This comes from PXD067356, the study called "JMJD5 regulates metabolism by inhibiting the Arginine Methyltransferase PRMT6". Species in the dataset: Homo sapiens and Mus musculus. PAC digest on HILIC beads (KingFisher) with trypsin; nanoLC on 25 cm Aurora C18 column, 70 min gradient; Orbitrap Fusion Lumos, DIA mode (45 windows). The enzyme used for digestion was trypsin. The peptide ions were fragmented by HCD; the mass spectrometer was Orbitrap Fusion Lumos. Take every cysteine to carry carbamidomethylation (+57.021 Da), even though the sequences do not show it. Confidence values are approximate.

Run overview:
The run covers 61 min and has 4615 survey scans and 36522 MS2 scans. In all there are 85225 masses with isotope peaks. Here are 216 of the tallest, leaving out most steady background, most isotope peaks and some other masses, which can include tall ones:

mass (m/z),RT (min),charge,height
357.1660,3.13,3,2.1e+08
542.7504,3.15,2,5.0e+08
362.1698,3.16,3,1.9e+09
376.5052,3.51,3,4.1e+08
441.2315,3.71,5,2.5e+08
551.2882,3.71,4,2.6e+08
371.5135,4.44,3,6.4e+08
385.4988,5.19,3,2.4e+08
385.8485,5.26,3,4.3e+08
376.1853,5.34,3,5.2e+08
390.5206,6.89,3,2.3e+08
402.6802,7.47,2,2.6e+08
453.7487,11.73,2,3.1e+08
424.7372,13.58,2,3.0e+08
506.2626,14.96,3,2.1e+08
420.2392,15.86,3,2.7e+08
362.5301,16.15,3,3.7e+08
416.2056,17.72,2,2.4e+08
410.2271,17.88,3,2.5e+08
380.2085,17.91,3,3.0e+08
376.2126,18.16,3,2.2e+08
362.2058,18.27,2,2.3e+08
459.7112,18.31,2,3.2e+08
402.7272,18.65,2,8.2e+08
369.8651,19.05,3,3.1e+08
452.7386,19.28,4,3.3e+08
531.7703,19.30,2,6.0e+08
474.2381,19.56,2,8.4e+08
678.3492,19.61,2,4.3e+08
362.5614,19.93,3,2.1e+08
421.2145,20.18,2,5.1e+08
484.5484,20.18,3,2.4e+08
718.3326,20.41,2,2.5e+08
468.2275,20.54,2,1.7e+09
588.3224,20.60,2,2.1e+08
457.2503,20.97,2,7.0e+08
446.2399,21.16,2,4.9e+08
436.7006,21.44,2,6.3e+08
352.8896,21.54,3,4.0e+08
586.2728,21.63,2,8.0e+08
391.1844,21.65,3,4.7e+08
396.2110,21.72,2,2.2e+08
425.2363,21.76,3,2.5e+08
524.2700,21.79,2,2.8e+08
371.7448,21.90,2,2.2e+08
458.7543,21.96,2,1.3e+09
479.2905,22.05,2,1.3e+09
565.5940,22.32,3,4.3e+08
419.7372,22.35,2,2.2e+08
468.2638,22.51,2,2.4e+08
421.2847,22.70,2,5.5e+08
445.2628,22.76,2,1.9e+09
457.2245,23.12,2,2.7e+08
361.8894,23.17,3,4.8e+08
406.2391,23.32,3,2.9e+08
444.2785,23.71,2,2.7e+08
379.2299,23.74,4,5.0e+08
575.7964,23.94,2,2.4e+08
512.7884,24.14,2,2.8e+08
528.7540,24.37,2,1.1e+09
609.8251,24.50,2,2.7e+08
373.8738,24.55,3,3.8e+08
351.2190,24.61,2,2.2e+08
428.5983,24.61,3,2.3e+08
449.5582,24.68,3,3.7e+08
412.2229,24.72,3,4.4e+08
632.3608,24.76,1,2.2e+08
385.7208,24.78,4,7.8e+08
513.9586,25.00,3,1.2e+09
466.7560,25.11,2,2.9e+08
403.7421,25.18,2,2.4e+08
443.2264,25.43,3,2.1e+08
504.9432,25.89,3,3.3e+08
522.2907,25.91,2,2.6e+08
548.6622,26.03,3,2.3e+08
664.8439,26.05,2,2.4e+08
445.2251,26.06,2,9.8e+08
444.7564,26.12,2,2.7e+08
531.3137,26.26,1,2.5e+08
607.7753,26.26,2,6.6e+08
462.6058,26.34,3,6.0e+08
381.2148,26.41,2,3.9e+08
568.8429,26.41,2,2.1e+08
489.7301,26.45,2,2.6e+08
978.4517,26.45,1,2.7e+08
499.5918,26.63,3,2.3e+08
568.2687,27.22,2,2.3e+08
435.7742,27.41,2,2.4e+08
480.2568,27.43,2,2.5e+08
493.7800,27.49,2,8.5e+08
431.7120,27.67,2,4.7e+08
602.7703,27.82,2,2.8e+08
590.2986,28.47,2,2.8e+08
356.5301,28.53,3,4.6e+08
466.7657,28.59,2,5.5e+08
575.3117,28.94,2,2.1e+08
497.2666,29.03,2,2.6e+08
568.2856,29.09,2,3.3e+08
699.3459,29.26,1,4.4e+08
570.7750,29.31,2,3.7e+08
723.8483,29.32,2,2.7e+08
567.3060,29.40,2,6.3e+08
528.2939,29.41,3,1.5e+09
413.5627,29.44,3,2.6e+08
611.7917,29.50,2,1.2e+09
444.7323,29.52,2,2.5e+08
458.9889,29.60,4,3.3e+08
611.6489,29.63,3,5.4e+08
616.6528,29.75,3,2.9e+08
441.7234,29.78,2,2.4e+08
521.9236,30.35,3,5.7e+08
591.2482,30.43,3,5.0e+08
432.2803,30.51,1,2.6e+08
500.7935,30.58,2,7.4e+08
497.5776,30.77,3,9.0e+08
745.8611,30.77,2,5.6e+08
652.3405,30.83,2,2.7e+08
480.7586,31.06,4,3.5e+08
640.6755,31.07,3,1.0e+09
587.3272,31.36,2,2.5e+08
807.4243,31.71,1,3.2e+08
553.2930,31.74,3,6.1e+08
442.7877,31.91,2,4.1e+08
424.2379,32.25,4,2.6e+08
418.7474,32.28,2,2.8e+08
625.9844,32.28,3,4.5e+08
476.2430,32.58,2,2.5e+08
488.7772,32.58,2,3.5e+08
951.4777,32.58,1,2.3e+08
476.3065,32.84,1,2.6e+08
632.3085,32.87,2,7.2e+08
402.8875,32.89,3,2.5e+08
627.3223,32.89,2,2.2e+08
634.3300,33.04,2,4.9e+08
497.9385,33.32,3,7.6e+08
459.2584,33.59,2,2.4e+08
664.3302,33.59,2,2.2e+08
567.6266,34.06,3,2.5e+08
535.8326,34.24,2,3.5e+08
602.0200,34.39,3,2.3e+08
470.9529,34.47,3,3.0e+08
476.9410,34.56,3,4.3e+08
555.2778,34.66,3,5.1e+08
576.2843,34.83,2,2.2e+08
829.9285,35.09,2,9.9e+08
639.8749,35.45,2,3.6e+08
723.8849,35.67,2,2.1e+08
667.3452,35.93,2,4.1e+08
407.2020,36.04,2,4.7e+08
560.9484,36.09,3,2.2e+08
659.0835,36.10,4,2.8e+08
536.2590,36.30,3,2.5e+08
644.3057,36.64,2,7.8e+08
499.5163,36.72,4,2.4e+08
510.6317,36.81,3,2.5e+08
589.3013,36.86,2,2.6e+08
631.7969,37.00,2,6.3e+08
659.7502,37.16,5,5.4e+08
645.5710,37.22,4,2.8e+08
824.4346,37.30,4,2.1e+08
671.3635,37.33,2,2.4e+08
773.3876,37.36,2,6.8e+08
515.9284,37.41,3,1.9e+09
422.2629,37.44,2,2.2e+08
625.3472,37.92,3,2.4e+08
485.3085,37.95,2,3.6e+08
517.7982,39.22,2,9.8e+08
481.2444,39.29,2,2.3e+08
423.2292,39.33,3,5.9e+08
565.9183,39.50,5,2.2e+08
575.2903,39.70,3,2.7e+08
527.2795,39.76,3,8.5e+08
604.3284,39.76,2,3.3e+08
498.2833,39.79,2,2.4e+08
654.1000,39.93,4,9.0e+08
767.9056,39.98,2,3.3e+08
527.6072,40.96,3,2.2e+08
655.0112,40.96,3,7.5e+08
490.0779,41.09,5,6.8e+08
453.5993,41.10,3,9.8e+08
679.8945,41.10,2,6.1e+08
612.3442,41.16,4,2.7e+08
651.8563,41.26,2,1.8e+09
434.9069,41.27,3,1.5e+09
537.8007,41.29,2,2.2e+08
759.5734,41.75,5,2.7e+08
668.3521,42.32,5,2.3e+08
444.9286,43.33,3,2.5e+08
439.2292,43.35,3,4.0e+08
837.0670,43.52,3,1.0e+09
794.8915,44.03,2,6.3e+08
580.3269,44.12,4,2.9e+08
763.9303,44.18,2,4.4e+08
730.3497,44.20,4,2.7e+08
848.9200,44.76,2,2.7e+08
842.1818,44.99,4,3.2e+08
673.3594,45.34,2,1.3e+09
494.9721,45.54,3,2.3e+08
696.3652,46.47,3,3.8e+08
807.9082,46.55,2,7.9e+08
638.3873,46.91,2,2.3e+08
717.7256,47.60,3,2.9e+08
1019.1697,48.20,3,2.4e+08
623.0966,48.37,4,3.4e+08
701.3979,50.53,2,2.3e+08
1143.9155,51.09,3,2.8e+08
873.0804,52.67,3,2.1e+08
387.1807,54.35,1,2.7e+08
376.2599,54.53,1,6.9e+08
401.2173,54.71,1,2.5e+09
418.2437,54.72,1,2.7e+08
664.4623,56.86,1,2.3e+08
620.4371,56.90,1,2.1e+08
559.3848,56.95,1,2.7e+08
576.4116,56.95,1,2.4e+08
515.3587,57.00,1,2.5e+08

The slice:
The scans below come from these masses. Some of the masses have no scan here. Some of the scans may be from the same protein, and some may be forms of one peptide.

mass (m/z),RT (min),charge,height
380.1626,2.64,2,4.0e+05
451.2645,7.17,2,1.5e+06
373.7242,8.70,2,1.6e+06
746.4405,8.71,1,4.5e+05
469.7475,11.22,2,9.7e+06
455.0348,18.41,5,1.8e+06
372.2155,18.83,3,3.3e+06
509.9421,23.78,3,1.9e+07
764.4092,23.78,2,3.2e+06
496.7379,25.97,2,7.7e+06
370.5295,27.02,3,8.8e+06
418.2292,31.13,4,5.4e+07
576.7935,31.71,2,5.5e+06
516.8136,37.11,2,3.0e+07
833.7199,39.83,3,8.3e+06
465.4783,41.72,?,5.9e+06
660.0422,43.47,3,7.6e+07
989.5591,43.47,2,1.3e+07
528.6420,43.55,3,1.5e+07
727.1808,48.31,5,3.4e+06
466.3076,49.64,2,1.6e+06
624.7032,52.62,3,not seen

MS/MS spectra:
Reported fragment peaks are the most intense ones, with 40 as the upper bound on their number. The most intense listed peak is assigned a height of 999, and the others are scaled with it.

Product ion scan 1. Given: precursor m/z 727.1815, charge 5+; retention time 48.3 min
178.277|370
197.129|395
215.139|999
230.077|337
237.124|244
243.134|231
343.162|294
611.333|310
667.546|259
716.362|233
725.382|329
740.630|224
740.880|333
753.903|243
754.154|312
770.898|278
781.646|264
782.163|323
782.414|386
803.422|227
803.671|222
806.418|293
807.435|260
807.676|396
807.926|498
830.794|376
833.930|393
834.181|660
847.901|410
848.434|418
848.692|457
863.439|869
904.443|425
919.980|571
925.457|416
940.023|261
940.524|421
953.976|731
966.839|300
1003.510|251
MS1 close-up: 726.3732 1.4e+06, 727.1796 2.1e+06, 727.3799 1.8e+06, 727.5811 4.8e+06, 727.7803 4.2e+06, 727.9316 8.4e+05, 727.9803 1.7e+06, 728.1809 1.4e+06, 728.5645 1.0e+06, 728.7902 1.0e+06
Best match: EIYTNLGPRLQVNQVVIHEDFIQSCFDRLK (90%)
Source protein: Ubiquitin carboxyl-terminal hydrolase 9X (USP9X, Q93008)
Identified fragments: 215.139 [a2] | 953.976 [y15++] | 904.443 [y14++] | 925.457 [y7] | 847.901 [y13++] | 966.839 [y24+++] | 1003.510 [y16++] | 716.362 [b6-H2O] | 243.134 [b2]

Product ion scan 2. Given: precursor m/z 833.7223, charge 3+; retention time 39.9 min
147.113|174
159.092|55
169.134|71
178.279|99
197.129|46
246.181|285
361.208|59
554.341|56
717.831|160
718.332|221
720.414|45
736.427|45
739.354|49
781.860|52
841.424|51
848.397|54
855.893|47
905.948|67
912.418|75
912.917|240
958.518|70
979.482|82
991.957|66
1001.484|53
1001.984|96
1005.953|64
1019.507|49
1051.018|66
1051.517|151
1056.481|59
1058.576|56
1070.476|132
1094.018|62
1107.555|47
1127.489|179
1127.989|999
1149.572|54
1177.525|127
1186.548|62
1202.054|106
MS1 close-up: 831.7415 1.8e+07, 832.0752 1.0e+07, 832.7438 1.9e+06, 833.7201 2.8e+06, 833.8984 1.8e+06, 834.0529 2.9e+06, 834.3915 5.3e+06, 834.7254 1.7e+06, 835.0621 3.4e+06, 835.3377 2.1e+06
Best match: [Acetyl]-MFGSSRGGVRGGQDQFNWEDVK (90%)
Source protein: Multiple myeloma tumor-associated protein 2 (MMTAG2, Q9BU76)
Identified fragments: 246.181 [y2] | 718.332 [b14++ iso1] | 1127.489 [b20++] | 147.113 [y1] | 717.831 [b14++] | 912.418 [b17++] | 361.208 [y3] | 159.092 [W immonium] | 781.860 [b15++]

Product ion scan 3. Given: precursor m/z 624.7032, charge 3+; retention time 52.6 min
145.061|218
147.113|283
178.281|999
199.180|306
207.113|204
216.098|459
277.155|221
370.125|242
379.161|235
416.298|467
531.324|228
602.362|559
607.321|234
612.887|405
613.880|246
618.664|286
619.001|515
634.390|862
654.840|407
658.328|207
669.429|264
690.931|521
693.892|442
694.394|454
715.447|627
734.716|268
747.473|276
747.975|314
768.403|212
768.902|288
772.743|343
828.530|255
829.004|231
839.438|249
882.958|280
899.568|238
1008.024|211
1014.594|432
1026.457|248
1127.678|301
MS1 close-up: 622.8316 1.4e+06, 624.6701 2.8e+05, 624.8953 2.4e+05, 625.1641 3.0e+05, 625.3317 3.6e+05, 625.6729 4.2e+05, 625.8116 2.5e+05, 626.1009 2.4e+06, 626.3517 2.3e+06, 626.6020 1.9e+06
Best match: SGAYLIPLLERLDLK[Carbamyl]K (30%)
Source protein: Probable ATP-dependent RNA helicase DDX6 (DDX6, P26196), if the peptide is right
Identified fragments: 634.390 [y10++] | 690.931 [y11++] | 216.098 [b3] | 747.975 [y12++ iso1] | 147.113 [y1] | 747.473 [y12++] | 379.161 [b4] | 829.004 [y13++] | 145.061 [b2]

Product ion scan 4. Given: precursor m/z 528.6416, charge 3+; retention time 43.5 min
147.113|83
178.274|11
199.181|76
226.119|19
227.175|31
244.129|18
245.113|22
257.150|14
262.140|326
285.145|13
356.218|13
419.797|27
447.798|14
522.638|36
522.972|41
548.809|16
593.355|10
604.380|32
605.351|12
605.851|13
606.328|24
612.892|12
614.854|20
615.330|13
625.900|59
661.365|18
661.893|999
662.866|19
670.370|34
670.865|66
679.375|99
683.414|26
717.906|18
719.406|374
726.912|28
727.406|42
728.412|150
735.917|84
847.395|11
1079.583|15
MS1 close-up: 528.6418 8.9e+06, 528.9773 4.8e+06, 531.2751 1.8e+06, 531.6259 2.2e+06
Best match: LLELIRRLAEDDK (99%)
Source protein: Ubiquitin carboxyl-terminal hydrolase 9X (USP9X, Q93008) (or a close relative)
Identified fragments: 661.893 [b11++] | 719.406 [b12++] | 262.140 [y2] | 679.375 [y11++] | 735.917 [y12++] | 147.113 [y1] | 199.181 [a2] | 670.865 [y11-NH3++] | 727.406 [y12-NH3++] | 522.972 [parent-NH3+++] | 522.638 [parent-H2O+++] | 670.370 [y11-H2O++] | 604.380 [b10++] | 227.175 [b2] | 726.912 [y12-H2O++] | 245.113 [y2-NH3] | 614.854 [y10++] | 244.129 [y2-H2O] | 447.798 [b7++] | 605.851 [y10-H2O++] | 356.218 [b3]

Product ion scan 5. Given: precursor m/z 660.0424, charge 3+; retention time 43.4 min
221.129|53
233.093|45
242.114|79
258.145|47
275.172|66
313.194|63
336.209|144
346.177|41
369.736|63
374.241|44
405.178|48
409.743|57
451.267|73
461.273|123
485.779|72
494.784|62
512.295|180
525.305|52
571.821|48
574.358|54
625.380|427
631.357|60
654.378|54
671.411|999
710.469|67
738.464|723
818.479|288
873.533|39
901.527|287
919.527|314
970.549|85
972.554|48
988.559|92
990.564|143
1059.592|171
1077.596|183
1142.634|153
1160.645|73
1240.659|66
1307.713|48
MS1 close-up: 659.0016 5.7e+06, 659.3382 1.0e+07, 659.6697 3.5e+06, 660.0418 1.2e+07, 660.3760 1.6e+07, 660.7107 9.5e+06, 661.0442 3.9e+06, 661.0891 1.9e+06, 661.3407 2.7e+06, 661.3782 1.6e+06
Best match: NRQILLYSATFPLSVQK (99%)
Source protein: Probable ATP-dependent RNA helicase DDX6 (DDX6, P26196)
Identified fragments: 671.411 [y6] | 738.464 [b6] | 625.380 [b5] | 919.527 [y8] | 818.479 [y7] | 901.527 [b7] | 1077.596 [y10] | 512.295 [b4] | 1059.592 [b9] | 1142.634 [b10-H2O] | 336.209 [y6++] | 990.564 [y9] | 461.273 [y4] | 988.559 [b8] | 970.549 [b8-H2O] | 1160.645 [b10] | 451.267 [b7++] | 485.779 [b8-H2O++] | 710.469 [a6] | 275.172 [y2] | 1240.659 [y11] | 313.194 [b5++] | 369.736 [b6++] | 494.784 [b8++] | 409.743 [y7++] | 574.358 [y5] | 525.305 [internal-PLSVQ] | 571.821 [b10-H2O++] | 1307.713 [b11] | 972.554 [y9-H2O] | 258.145 [y2-NH3] | 374.241 [y3] | 346.177 [internal-TFP] | 873.533 [a7]

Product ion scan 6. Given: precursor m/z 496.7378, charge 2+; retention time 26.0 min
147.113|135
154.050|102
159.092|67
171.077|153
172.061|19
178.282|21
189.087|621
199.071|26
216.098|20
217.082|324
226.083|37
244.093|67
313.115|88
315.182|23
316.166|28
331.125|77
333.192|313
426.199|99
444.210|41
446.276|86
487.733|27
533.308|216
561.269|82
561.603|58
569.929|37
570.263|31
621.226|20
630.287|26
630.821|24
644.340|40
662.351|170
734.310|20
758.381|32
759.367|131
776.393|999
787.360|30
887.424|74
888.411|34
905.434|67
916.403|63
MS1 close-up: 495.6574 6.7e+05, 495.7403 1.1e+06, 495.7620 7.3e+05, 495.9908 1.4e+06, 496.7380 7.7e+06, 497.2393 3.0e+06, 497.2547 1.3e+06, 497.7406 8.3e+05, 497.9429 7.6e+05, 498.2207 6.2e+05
Best match: SENESLWK (99%)
Source protein: Heat shock factor protein 2 (HSF2, Q03933)
Identified fragments: 776.393 [y6] | 189.087 [a2] | 217.082 [b2] | 333.192 [y2] | 533.308 [y4] | 662.351 [y5] | 147.113 [y1] | 759.367 [y6-NH3] | 313.115 [b3-H2O] | 446.276 [y3] | 331.125 [b3] | 887.424 [y7-H2O] | 159.092 [W immonium] | 905.434 [y7] | 244.093 [internal-EN] | 444.210 [internal-NESL] | 644.340 [y5-H2O] | 226.083 [internal-EN-H2O] | 888.411 [y7-NH3] | 758.381 [y6-H2O] | 316.166 [y2-NH3] | 487.733 [parent-H2O++] | 199.071 [b2-H2O] | 315.182 [y2-H2O] | 216.098 [internal-EN-CO]

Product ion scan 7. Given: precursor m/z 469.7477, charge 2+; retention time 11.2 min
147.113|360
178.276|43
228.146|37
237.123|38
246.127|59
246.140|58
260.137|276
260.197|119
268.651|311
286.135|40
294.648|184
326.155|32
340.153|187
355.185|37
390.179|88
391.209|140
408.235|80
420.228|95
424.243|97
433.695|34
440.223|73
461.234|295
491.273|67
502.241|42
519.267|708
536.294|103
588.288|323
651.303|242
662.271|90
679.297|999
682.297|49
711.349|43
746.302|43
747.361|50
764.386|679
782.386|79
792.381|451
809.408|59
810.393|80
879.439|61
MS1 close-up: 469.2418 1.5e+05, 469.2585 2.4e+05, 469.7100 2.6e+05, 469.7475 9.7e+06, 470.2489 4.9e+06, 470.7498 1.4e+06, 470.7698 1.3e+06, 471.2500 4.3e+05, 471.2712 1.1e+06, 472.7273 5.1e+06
Best match: RAYQCIK (99%)
Source protein: Ubiquitin carboxyl-terminal hydrolase 9X (USP9X, Q93008) (or a close relative)
Identified fragments: 679.297 [b5] | 519.267 [b4] | 764.386 [a6] | 792.381 [b6] | 147.113 [y1] | 461.234 [parent-NH3++] | 260.137 [b4++] | 651.303 [a5] | 340.153 [b5++] | 391.209 [b3] | 260.197 [y2] | 420.228 [y3] | 662.271 [b5-NH3] | 782.386 [y6] | 491.273 [a4] | 711.349 [y5] | 502.241 [b4-NH3] | 228.146 [b2]

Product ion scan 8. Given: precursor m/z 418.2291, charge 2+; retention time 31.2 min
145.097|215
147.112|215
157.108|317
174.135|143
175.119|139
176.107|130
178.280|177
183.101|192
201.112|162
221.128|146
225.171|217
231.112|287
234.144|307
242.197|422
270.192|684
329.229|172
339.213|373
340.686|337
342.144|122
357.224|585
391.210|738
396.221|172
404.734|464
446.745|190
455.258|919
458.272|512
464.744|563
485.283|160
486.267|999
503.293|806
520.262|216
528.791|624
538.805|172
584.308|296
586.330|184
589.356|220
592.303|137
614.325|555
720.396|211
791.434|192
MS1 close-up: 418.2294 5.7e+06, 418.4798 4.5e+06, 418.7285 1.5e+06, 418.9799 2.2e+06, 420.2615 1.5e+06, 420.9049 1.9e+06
Best match: no peptide assigned

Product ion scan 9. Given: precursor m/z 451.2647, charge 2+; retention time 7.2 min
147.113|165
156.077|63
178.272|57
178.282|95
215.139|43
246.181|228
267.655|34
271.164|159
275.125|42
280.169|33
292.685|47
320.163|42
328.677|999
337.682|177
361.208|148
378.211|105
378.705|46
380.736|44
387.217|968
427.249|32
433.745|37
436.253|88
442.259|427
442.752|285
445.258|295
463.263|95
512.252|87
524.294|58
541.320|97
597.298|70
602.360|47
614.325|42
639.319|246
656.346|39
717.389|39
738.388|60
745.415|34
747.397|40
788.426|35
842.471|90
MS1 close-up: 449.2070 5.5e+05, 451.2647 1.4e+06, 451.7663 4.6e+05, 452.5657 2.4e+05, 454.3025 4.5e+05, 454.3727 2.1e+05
Best match: RIRDDVK (95%)
Source protein: Ubiquitin carboxyl-terminal hydrolase 9X (USP9X, Q93008)
Identified fragments: 328.677 [b5++] | 442.259 [parent-H2O++] | 442.752 [parent-NH3++] | 639.319 [b5-NH3] | 246.181 [y2] | 147.113 [y1] | 271.164 [b4++] | 361.208 [y3] | 378.211 [b6++] | 541.320 [b4] | 738.388 [b6-NH3] | 524.294 [b4-NH3] | 614.325 [y5-H2O] | 320.163 [b5-NH3++] | 656.346 [b5] | 745.415 [y6]

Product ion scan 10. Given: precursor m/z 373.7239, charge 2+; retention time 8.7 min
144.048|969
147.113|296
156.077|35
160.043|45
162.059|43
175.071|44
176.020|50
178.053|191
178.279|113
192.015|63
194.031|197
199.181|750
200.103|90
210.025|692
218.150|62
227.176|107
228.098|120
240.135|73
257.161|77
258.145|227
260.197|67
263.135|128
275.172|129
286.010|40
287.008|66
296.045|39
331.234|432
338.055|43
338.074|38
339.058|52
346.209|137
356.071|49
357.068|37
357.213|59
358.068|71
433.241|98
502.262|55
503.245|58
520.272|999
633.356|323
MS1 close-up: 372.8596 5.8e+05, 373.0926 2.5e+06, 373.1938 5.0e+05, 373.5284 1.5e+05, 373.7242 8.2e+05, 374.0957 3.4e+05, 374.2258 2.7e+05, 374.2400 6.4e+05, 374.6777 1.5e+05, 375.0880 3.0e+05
Best match: IISSAQK (99%)
Source protein: Heat shock factor protein 2 (HSF2, Q03933) (or a close relative)
Identified fragments: 520.272 [y5] | 199.181 [a2] | 633.356 [y6] | 147.113 [y1] | 258.145 [y2-NH3] | 346.209 [y3] | 275.172 [y2] | 227.176 [b2] | 433.241 [y4] | 200.103 [internal-AQ] | 257.161 [y2-H2O] | 503.245 [y5-NH3] | 502.262 [y5-H2O] | 175.071 [internal-SS]

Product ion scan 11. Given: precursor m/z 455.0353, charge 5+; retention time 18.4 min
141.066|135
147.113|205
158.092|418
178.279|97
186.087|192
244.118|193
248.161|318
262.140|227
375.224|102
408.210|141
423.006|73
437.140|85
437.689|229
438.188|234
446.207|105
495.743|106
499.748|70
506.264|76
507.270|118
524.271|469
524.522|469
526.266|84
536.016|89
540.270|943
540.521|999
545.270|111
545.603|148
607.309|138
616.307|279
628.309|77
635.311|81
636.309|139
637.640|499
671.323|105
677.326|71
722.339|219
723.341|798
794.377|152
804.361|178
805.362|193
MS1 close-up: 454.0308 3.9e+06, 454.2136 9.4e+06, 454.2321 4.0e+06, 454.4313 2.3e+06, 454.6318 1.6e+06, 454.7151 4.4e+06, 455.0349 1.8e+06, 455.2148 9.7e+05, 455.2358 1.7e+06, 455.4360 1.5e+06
Best match: not identified

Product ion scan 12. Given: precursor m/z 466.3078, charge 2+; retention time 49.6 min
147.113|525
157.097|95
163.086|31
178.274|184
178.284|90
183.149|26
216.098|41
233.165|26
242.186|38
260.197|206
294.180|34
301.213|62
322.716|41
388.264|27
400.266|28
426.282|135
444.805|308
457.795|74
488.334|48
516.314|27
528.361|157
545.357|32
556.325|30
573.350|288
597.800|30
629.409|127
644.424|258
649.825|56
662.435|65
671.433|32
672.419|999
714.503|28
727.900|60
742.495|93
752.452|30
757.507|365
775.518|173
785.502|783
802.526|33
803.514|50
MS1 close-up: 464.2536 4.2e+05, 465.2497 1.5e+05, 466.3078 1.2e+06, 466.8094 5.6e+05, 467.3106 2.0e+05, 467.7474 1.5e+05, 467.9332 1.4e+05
Best match: [Carbamyl]-ILRFVIK (90%)
Source protein: Ubiquitin carboxyl-terminal hydrolase 9X (USP9X, Q93008) (or a close relative)
Identified fragments: 672.419 [b5] | 785.502 [b6] | 147.113 [y1] | 757.507 [a6] | 573.350 [b4] | 644.424 [a5] | 260.197 [y2] | 775.518 [y6] | 426.282 [b3] | 157.097 [b1] | 457.795 [parent-NH3++] | 662.435 [y5] | 242.186 [a2] | 545.357 [a4] | 556.325 [b4-NH3] | 388.264 [y6++]

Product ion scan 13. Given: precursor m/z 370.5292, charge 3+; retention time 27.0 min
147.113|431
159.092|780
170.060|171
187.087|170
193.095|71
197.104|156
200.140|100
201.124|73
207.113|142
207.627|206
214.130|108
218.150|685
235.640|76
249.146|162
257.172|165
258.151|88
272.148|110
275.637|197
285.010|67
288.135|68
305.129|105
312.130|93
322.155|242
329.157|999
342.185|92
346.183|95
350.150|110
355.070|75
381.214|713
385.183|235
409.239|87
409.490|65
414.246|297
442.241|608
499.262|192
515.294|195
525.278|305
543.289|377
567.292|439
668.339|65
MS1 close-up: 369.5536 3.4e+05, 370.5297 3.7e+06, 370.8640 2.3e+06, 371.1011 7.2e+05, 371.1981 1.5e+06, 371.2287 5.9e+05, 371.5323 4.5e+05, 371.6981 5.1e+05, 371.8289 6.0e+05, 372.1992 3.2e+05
Best match: GRDLTWYAK (99%)
Source protein: Multiple myeloma tumor-associated protein 2 (MMTAG2, Q9BU76)
Identified fragments: 329.157 [b3] | 159.092 [W immonium] | 381.214 [y3] | 218.150 [y2] | 442.241 [b4] | 567.292 [y4] | 147.113 [y1] | 543.289 [b5] | 525.278 [b5-H2O] | 414.246 [a4] | 322.155 [internal-WY-CO] | 275.637 [y4-NH3++] | 515.294 [a5] | 197.104 [b2-NH3] | 350.150 [internal-WY] | 272.148 [b5++] | 214.130 [b2] | 200.140 [y2-H2O] | 312.130 [b3-NH3] | 201.124 [y2-NH3] | 288.135 [internal-TW] | 668.339 [y5]

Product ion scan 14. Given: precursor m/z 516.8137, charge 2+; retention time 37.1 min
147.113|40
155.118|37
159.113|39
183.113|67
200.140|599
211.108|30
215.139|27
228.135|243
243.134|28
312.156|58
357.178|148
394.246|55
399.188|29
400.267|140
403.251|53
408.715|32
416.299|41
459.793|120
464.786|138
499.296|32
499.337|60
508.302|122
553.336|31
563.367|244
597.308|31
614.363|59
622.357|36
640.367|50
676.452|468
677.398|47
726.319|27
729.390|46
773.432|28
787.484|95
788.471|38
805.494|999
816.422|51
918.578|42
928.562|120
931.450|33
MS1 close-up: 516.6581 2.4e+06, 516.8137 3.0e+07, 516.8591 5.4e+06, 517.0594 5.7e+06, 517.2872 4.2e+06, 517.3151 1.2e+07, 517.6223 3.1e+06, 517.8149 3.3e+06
Best match: NLEIFRLK (99%)
Source protein: Ubiquitin carboxyl-terminal hydrolase 9X (USP9X, Q93008) (or a close relative)
Identified fragments: 805.494 [y6] | 200.140 [a2] | 676.452 [y5] | 563.367 [y4] | 228.135 [b2] | 357.178 [b3] | 508.302 [parent-NH3++] | 459.793 [y7++] | 787.484 [y6-H2O] | 394.246 [y6-H2O++] | 403.251 [y6++] | 918.578 [y7] | 416.299 [y3] | 147.113 [y1] | 788.471 [y6-NH3] | 211.108 [b2-NH3] | 243.134 [internal-LE] | 773.432 [b6] | 215.139 [internal-LE-CO]

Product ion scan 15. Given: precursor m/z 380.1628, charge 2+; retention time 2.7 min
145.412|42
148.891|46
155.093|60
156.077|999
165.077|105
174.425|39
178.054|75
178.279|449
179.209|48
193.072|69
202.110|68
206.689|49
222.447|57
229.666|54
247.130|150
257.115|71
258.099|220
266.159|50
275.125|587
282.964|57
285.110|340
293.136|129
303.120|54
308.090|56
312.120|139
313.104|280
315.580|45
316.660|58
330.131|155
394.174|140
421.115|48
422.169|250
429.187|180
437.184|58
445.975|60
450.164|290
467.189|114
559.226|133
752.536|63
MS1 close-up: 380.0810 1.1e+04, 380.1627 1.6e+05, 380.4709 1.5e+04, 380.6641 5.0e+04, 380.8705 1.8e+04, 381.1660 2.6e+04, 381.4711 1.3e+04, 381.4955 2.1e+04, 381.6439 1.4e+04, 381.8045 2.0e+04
Best match: no confident match

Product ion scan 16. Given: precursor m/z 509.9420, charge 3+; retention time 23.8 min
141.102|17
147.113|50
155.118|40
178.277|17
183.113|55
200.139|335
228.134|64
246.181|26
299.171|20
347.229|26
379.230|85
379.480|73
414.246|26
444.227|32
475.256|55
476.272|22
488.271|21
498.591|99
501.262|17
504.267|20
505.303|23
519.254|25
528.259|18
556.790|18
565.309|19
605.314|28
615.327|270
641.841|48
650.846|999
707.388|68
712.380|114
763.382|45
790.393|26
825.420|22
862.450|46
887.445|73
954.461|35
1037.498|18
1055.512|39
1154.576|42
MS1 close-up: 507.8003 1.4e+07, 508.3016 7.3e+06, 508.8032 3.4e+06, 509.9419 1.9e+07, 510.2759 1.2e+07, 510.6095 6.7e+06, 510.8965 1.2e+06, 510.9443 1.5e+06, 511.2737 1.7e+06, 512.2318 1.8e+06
Best match: NLASRVPGQEETVK (99%)
Source protein: Ubiquitin carboxyl-terminal hydrolase 9X (USP9X, Q93008)
Identified fragments: 650.846 [y12++] | 200.139 [a2] | 615.327 [y11++] | 887.445 [y8] | 707.388 [y13++] | 228.134 [b2] | 147.113 [y1] | 641.841 [y12-H2O++] | 444.227 [y8++] | 605.314 [y5] | 246.181 [y2] | 347.229 [y3] | 414.246 [internal-ASRV] | 790.393 [y7] | 476.272 [y4] | 299.171 [b3] | 504.267 [parent-NH3+++]

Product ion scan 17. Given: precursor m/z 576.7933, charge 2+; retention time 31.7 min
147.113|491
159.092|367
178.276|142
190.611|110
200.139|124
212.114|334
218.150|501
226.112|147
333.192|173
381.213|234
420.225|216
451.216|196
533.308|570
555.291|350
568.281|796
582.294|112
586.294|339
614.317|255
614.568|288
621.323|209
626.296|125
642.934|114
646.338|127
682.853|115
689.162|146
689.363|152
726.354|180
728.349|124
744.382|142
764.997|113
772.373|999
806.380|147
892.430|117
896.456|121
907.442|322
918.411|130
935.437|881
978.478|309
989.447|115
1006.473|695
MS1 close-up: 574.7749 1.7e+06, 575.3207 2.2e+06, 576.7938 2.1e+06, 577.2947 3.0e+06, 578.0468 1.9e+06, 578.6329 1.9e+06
Compared with scan 13, this peptide measures about 43.01 Da heavier. Recurring here: scan 13's y1, y2 and y3. Moved by the same mass: that scan's b5 to 586.294.
Best match: [Carbamyl]-GRDLTWYAK (70%)
Source protein: Multiple myeloma tumor-associated protein 2 (MMTAG2, Q9BU76), if the peptide is right
Identified fragments: 772.373 [b6] | 935.437 [b7] | 568.281 [parent-NH3++] | 1006.473 [b8] | 218.150 [y2] | 147.113 [y1] | 159.092 [W immonium] | 586.294 [b5] | 907.442 [a7] | 978.478 [a8] | 381.213 [y3] | 744.382 [a6] | 918.411 [b7-NH3] | 200.139 [y2-H2O] | 896.456 [y7] | 989.447 [b8-NH3]

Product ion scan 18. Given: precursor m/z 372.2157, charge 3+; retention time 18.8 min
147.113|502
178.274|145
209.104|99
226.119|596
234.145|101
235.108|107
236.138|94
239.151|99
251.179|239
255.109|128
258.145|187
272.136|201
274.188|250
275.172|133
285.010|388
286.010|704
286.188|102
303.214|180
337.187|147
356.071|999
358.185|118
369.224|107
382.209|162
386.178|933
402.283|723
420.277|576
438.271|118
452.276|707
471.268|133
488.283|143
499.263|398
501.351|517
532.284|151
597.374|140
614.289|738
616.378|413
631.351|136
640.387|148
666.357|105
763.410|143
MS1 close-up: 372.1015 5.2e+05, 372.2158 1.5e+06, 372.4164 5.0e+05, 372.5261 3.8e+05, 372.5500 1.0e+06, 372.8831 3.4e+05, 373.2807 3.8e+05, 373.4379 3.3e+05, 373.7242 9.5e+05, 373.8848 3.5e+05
Best match: DRNLDVVRK (99%)
Source protein: RNA-binding protein 42 (RBM42, Q9BTD8)
Identified fragments: 386.178 [b3] | 614.289 [b5] | 402.283 [y3] | 501.351 [y4] | 147.113 [y1] | 616.378 [y5] | 499.263 [b4] | 251.179 [y4++] | 272.136 [b2] | 303.214 [y2] | 471.268 [a4] | 255.109 [b2-NH3] | 358.185 [a3] | 286.188 [y2-NH3]

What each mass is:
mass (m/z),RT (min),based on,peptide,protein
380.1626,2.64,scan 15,unassigned,-
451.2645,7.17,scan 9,RIRDDVK,USP9X
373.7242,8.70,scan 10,IISSAQK,HSF2 (or a close relative)
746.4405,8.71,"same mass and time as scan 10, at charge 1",IISSAQK,HSF2 (or a close relative)
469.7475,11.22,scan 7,RAYQCIK,USP9X (or a close relative)
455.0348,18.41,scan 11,unassigned,-
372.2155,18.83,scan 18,DRNLDVVRK,RBM42
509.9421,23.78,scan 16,NLASRVPGQEETVK,USP9X
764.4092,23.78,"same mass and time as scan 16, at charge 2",NLASRVPGQEETVK,USP9X
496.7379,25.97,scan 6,SENESLWK,HSF2
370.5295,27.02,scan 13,GRDLTWYAK,MMTAG2
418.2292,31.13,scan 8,unassigned,-
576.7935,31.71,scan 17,[Carbamyl]-GRDLTWYAK (uncertain),"MMTAG2, if the peptide is right"
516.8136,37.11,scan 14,NLEIFRLK,USP9X (or a close relative)
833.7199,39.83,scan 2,[Acetyl]-MFGSSRGGVRGGQDQFNWEDVK,MMTAG2
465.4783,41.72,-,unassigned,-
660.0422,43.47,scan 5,NRQILLYSATFPLSVQK,DDX6
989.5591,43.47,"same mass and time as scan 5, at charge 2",NRQILLYSATFPLSVQK,DDX6
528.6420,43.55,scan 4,LLELIRRLAEDDK,USP9X (or a close relative)
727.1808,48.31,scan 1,EIYTNLGPRLQVNQVVIHEDFIQSCFDRLK,USP9X
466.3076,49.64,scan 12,[Carbamyl]-ILRFVIK,USP9X (or a close relative)
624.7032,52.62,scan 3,SGAYLIPLLERLDLK[Carbamyl]K (only a guess),"DDX6, if the peptide is right"

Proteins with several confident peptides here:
- Scans 1, 4, 7, 9, 12, 14 and 16: 7 peptides of Ubiquitin carboxyl-terminal hydrolase 9X (USP9X, Q93008). These scans cover residues 316-337, 416-422, 487-499, 795-824, 1409-1415 and 2383-2389 of its 2554 residues. 4 of the peptides could also come from a close relative.
- Scans 2 and 13: 2 peptides of Multiple myeloma tumor-associated protein 2 (MMTAG2, Q9BU76). These scans cover residues 1-22 and 45-53 of its 263 residues. Scan 17 may belong here too.
- Scans 6 and 10: 2 peptides of Heat shock factor protein 2 (HSF2, Q03933). These scans cover residues 129-135 and 152-159 of its 536 residues. 1 of the peptides could also come from a close relative.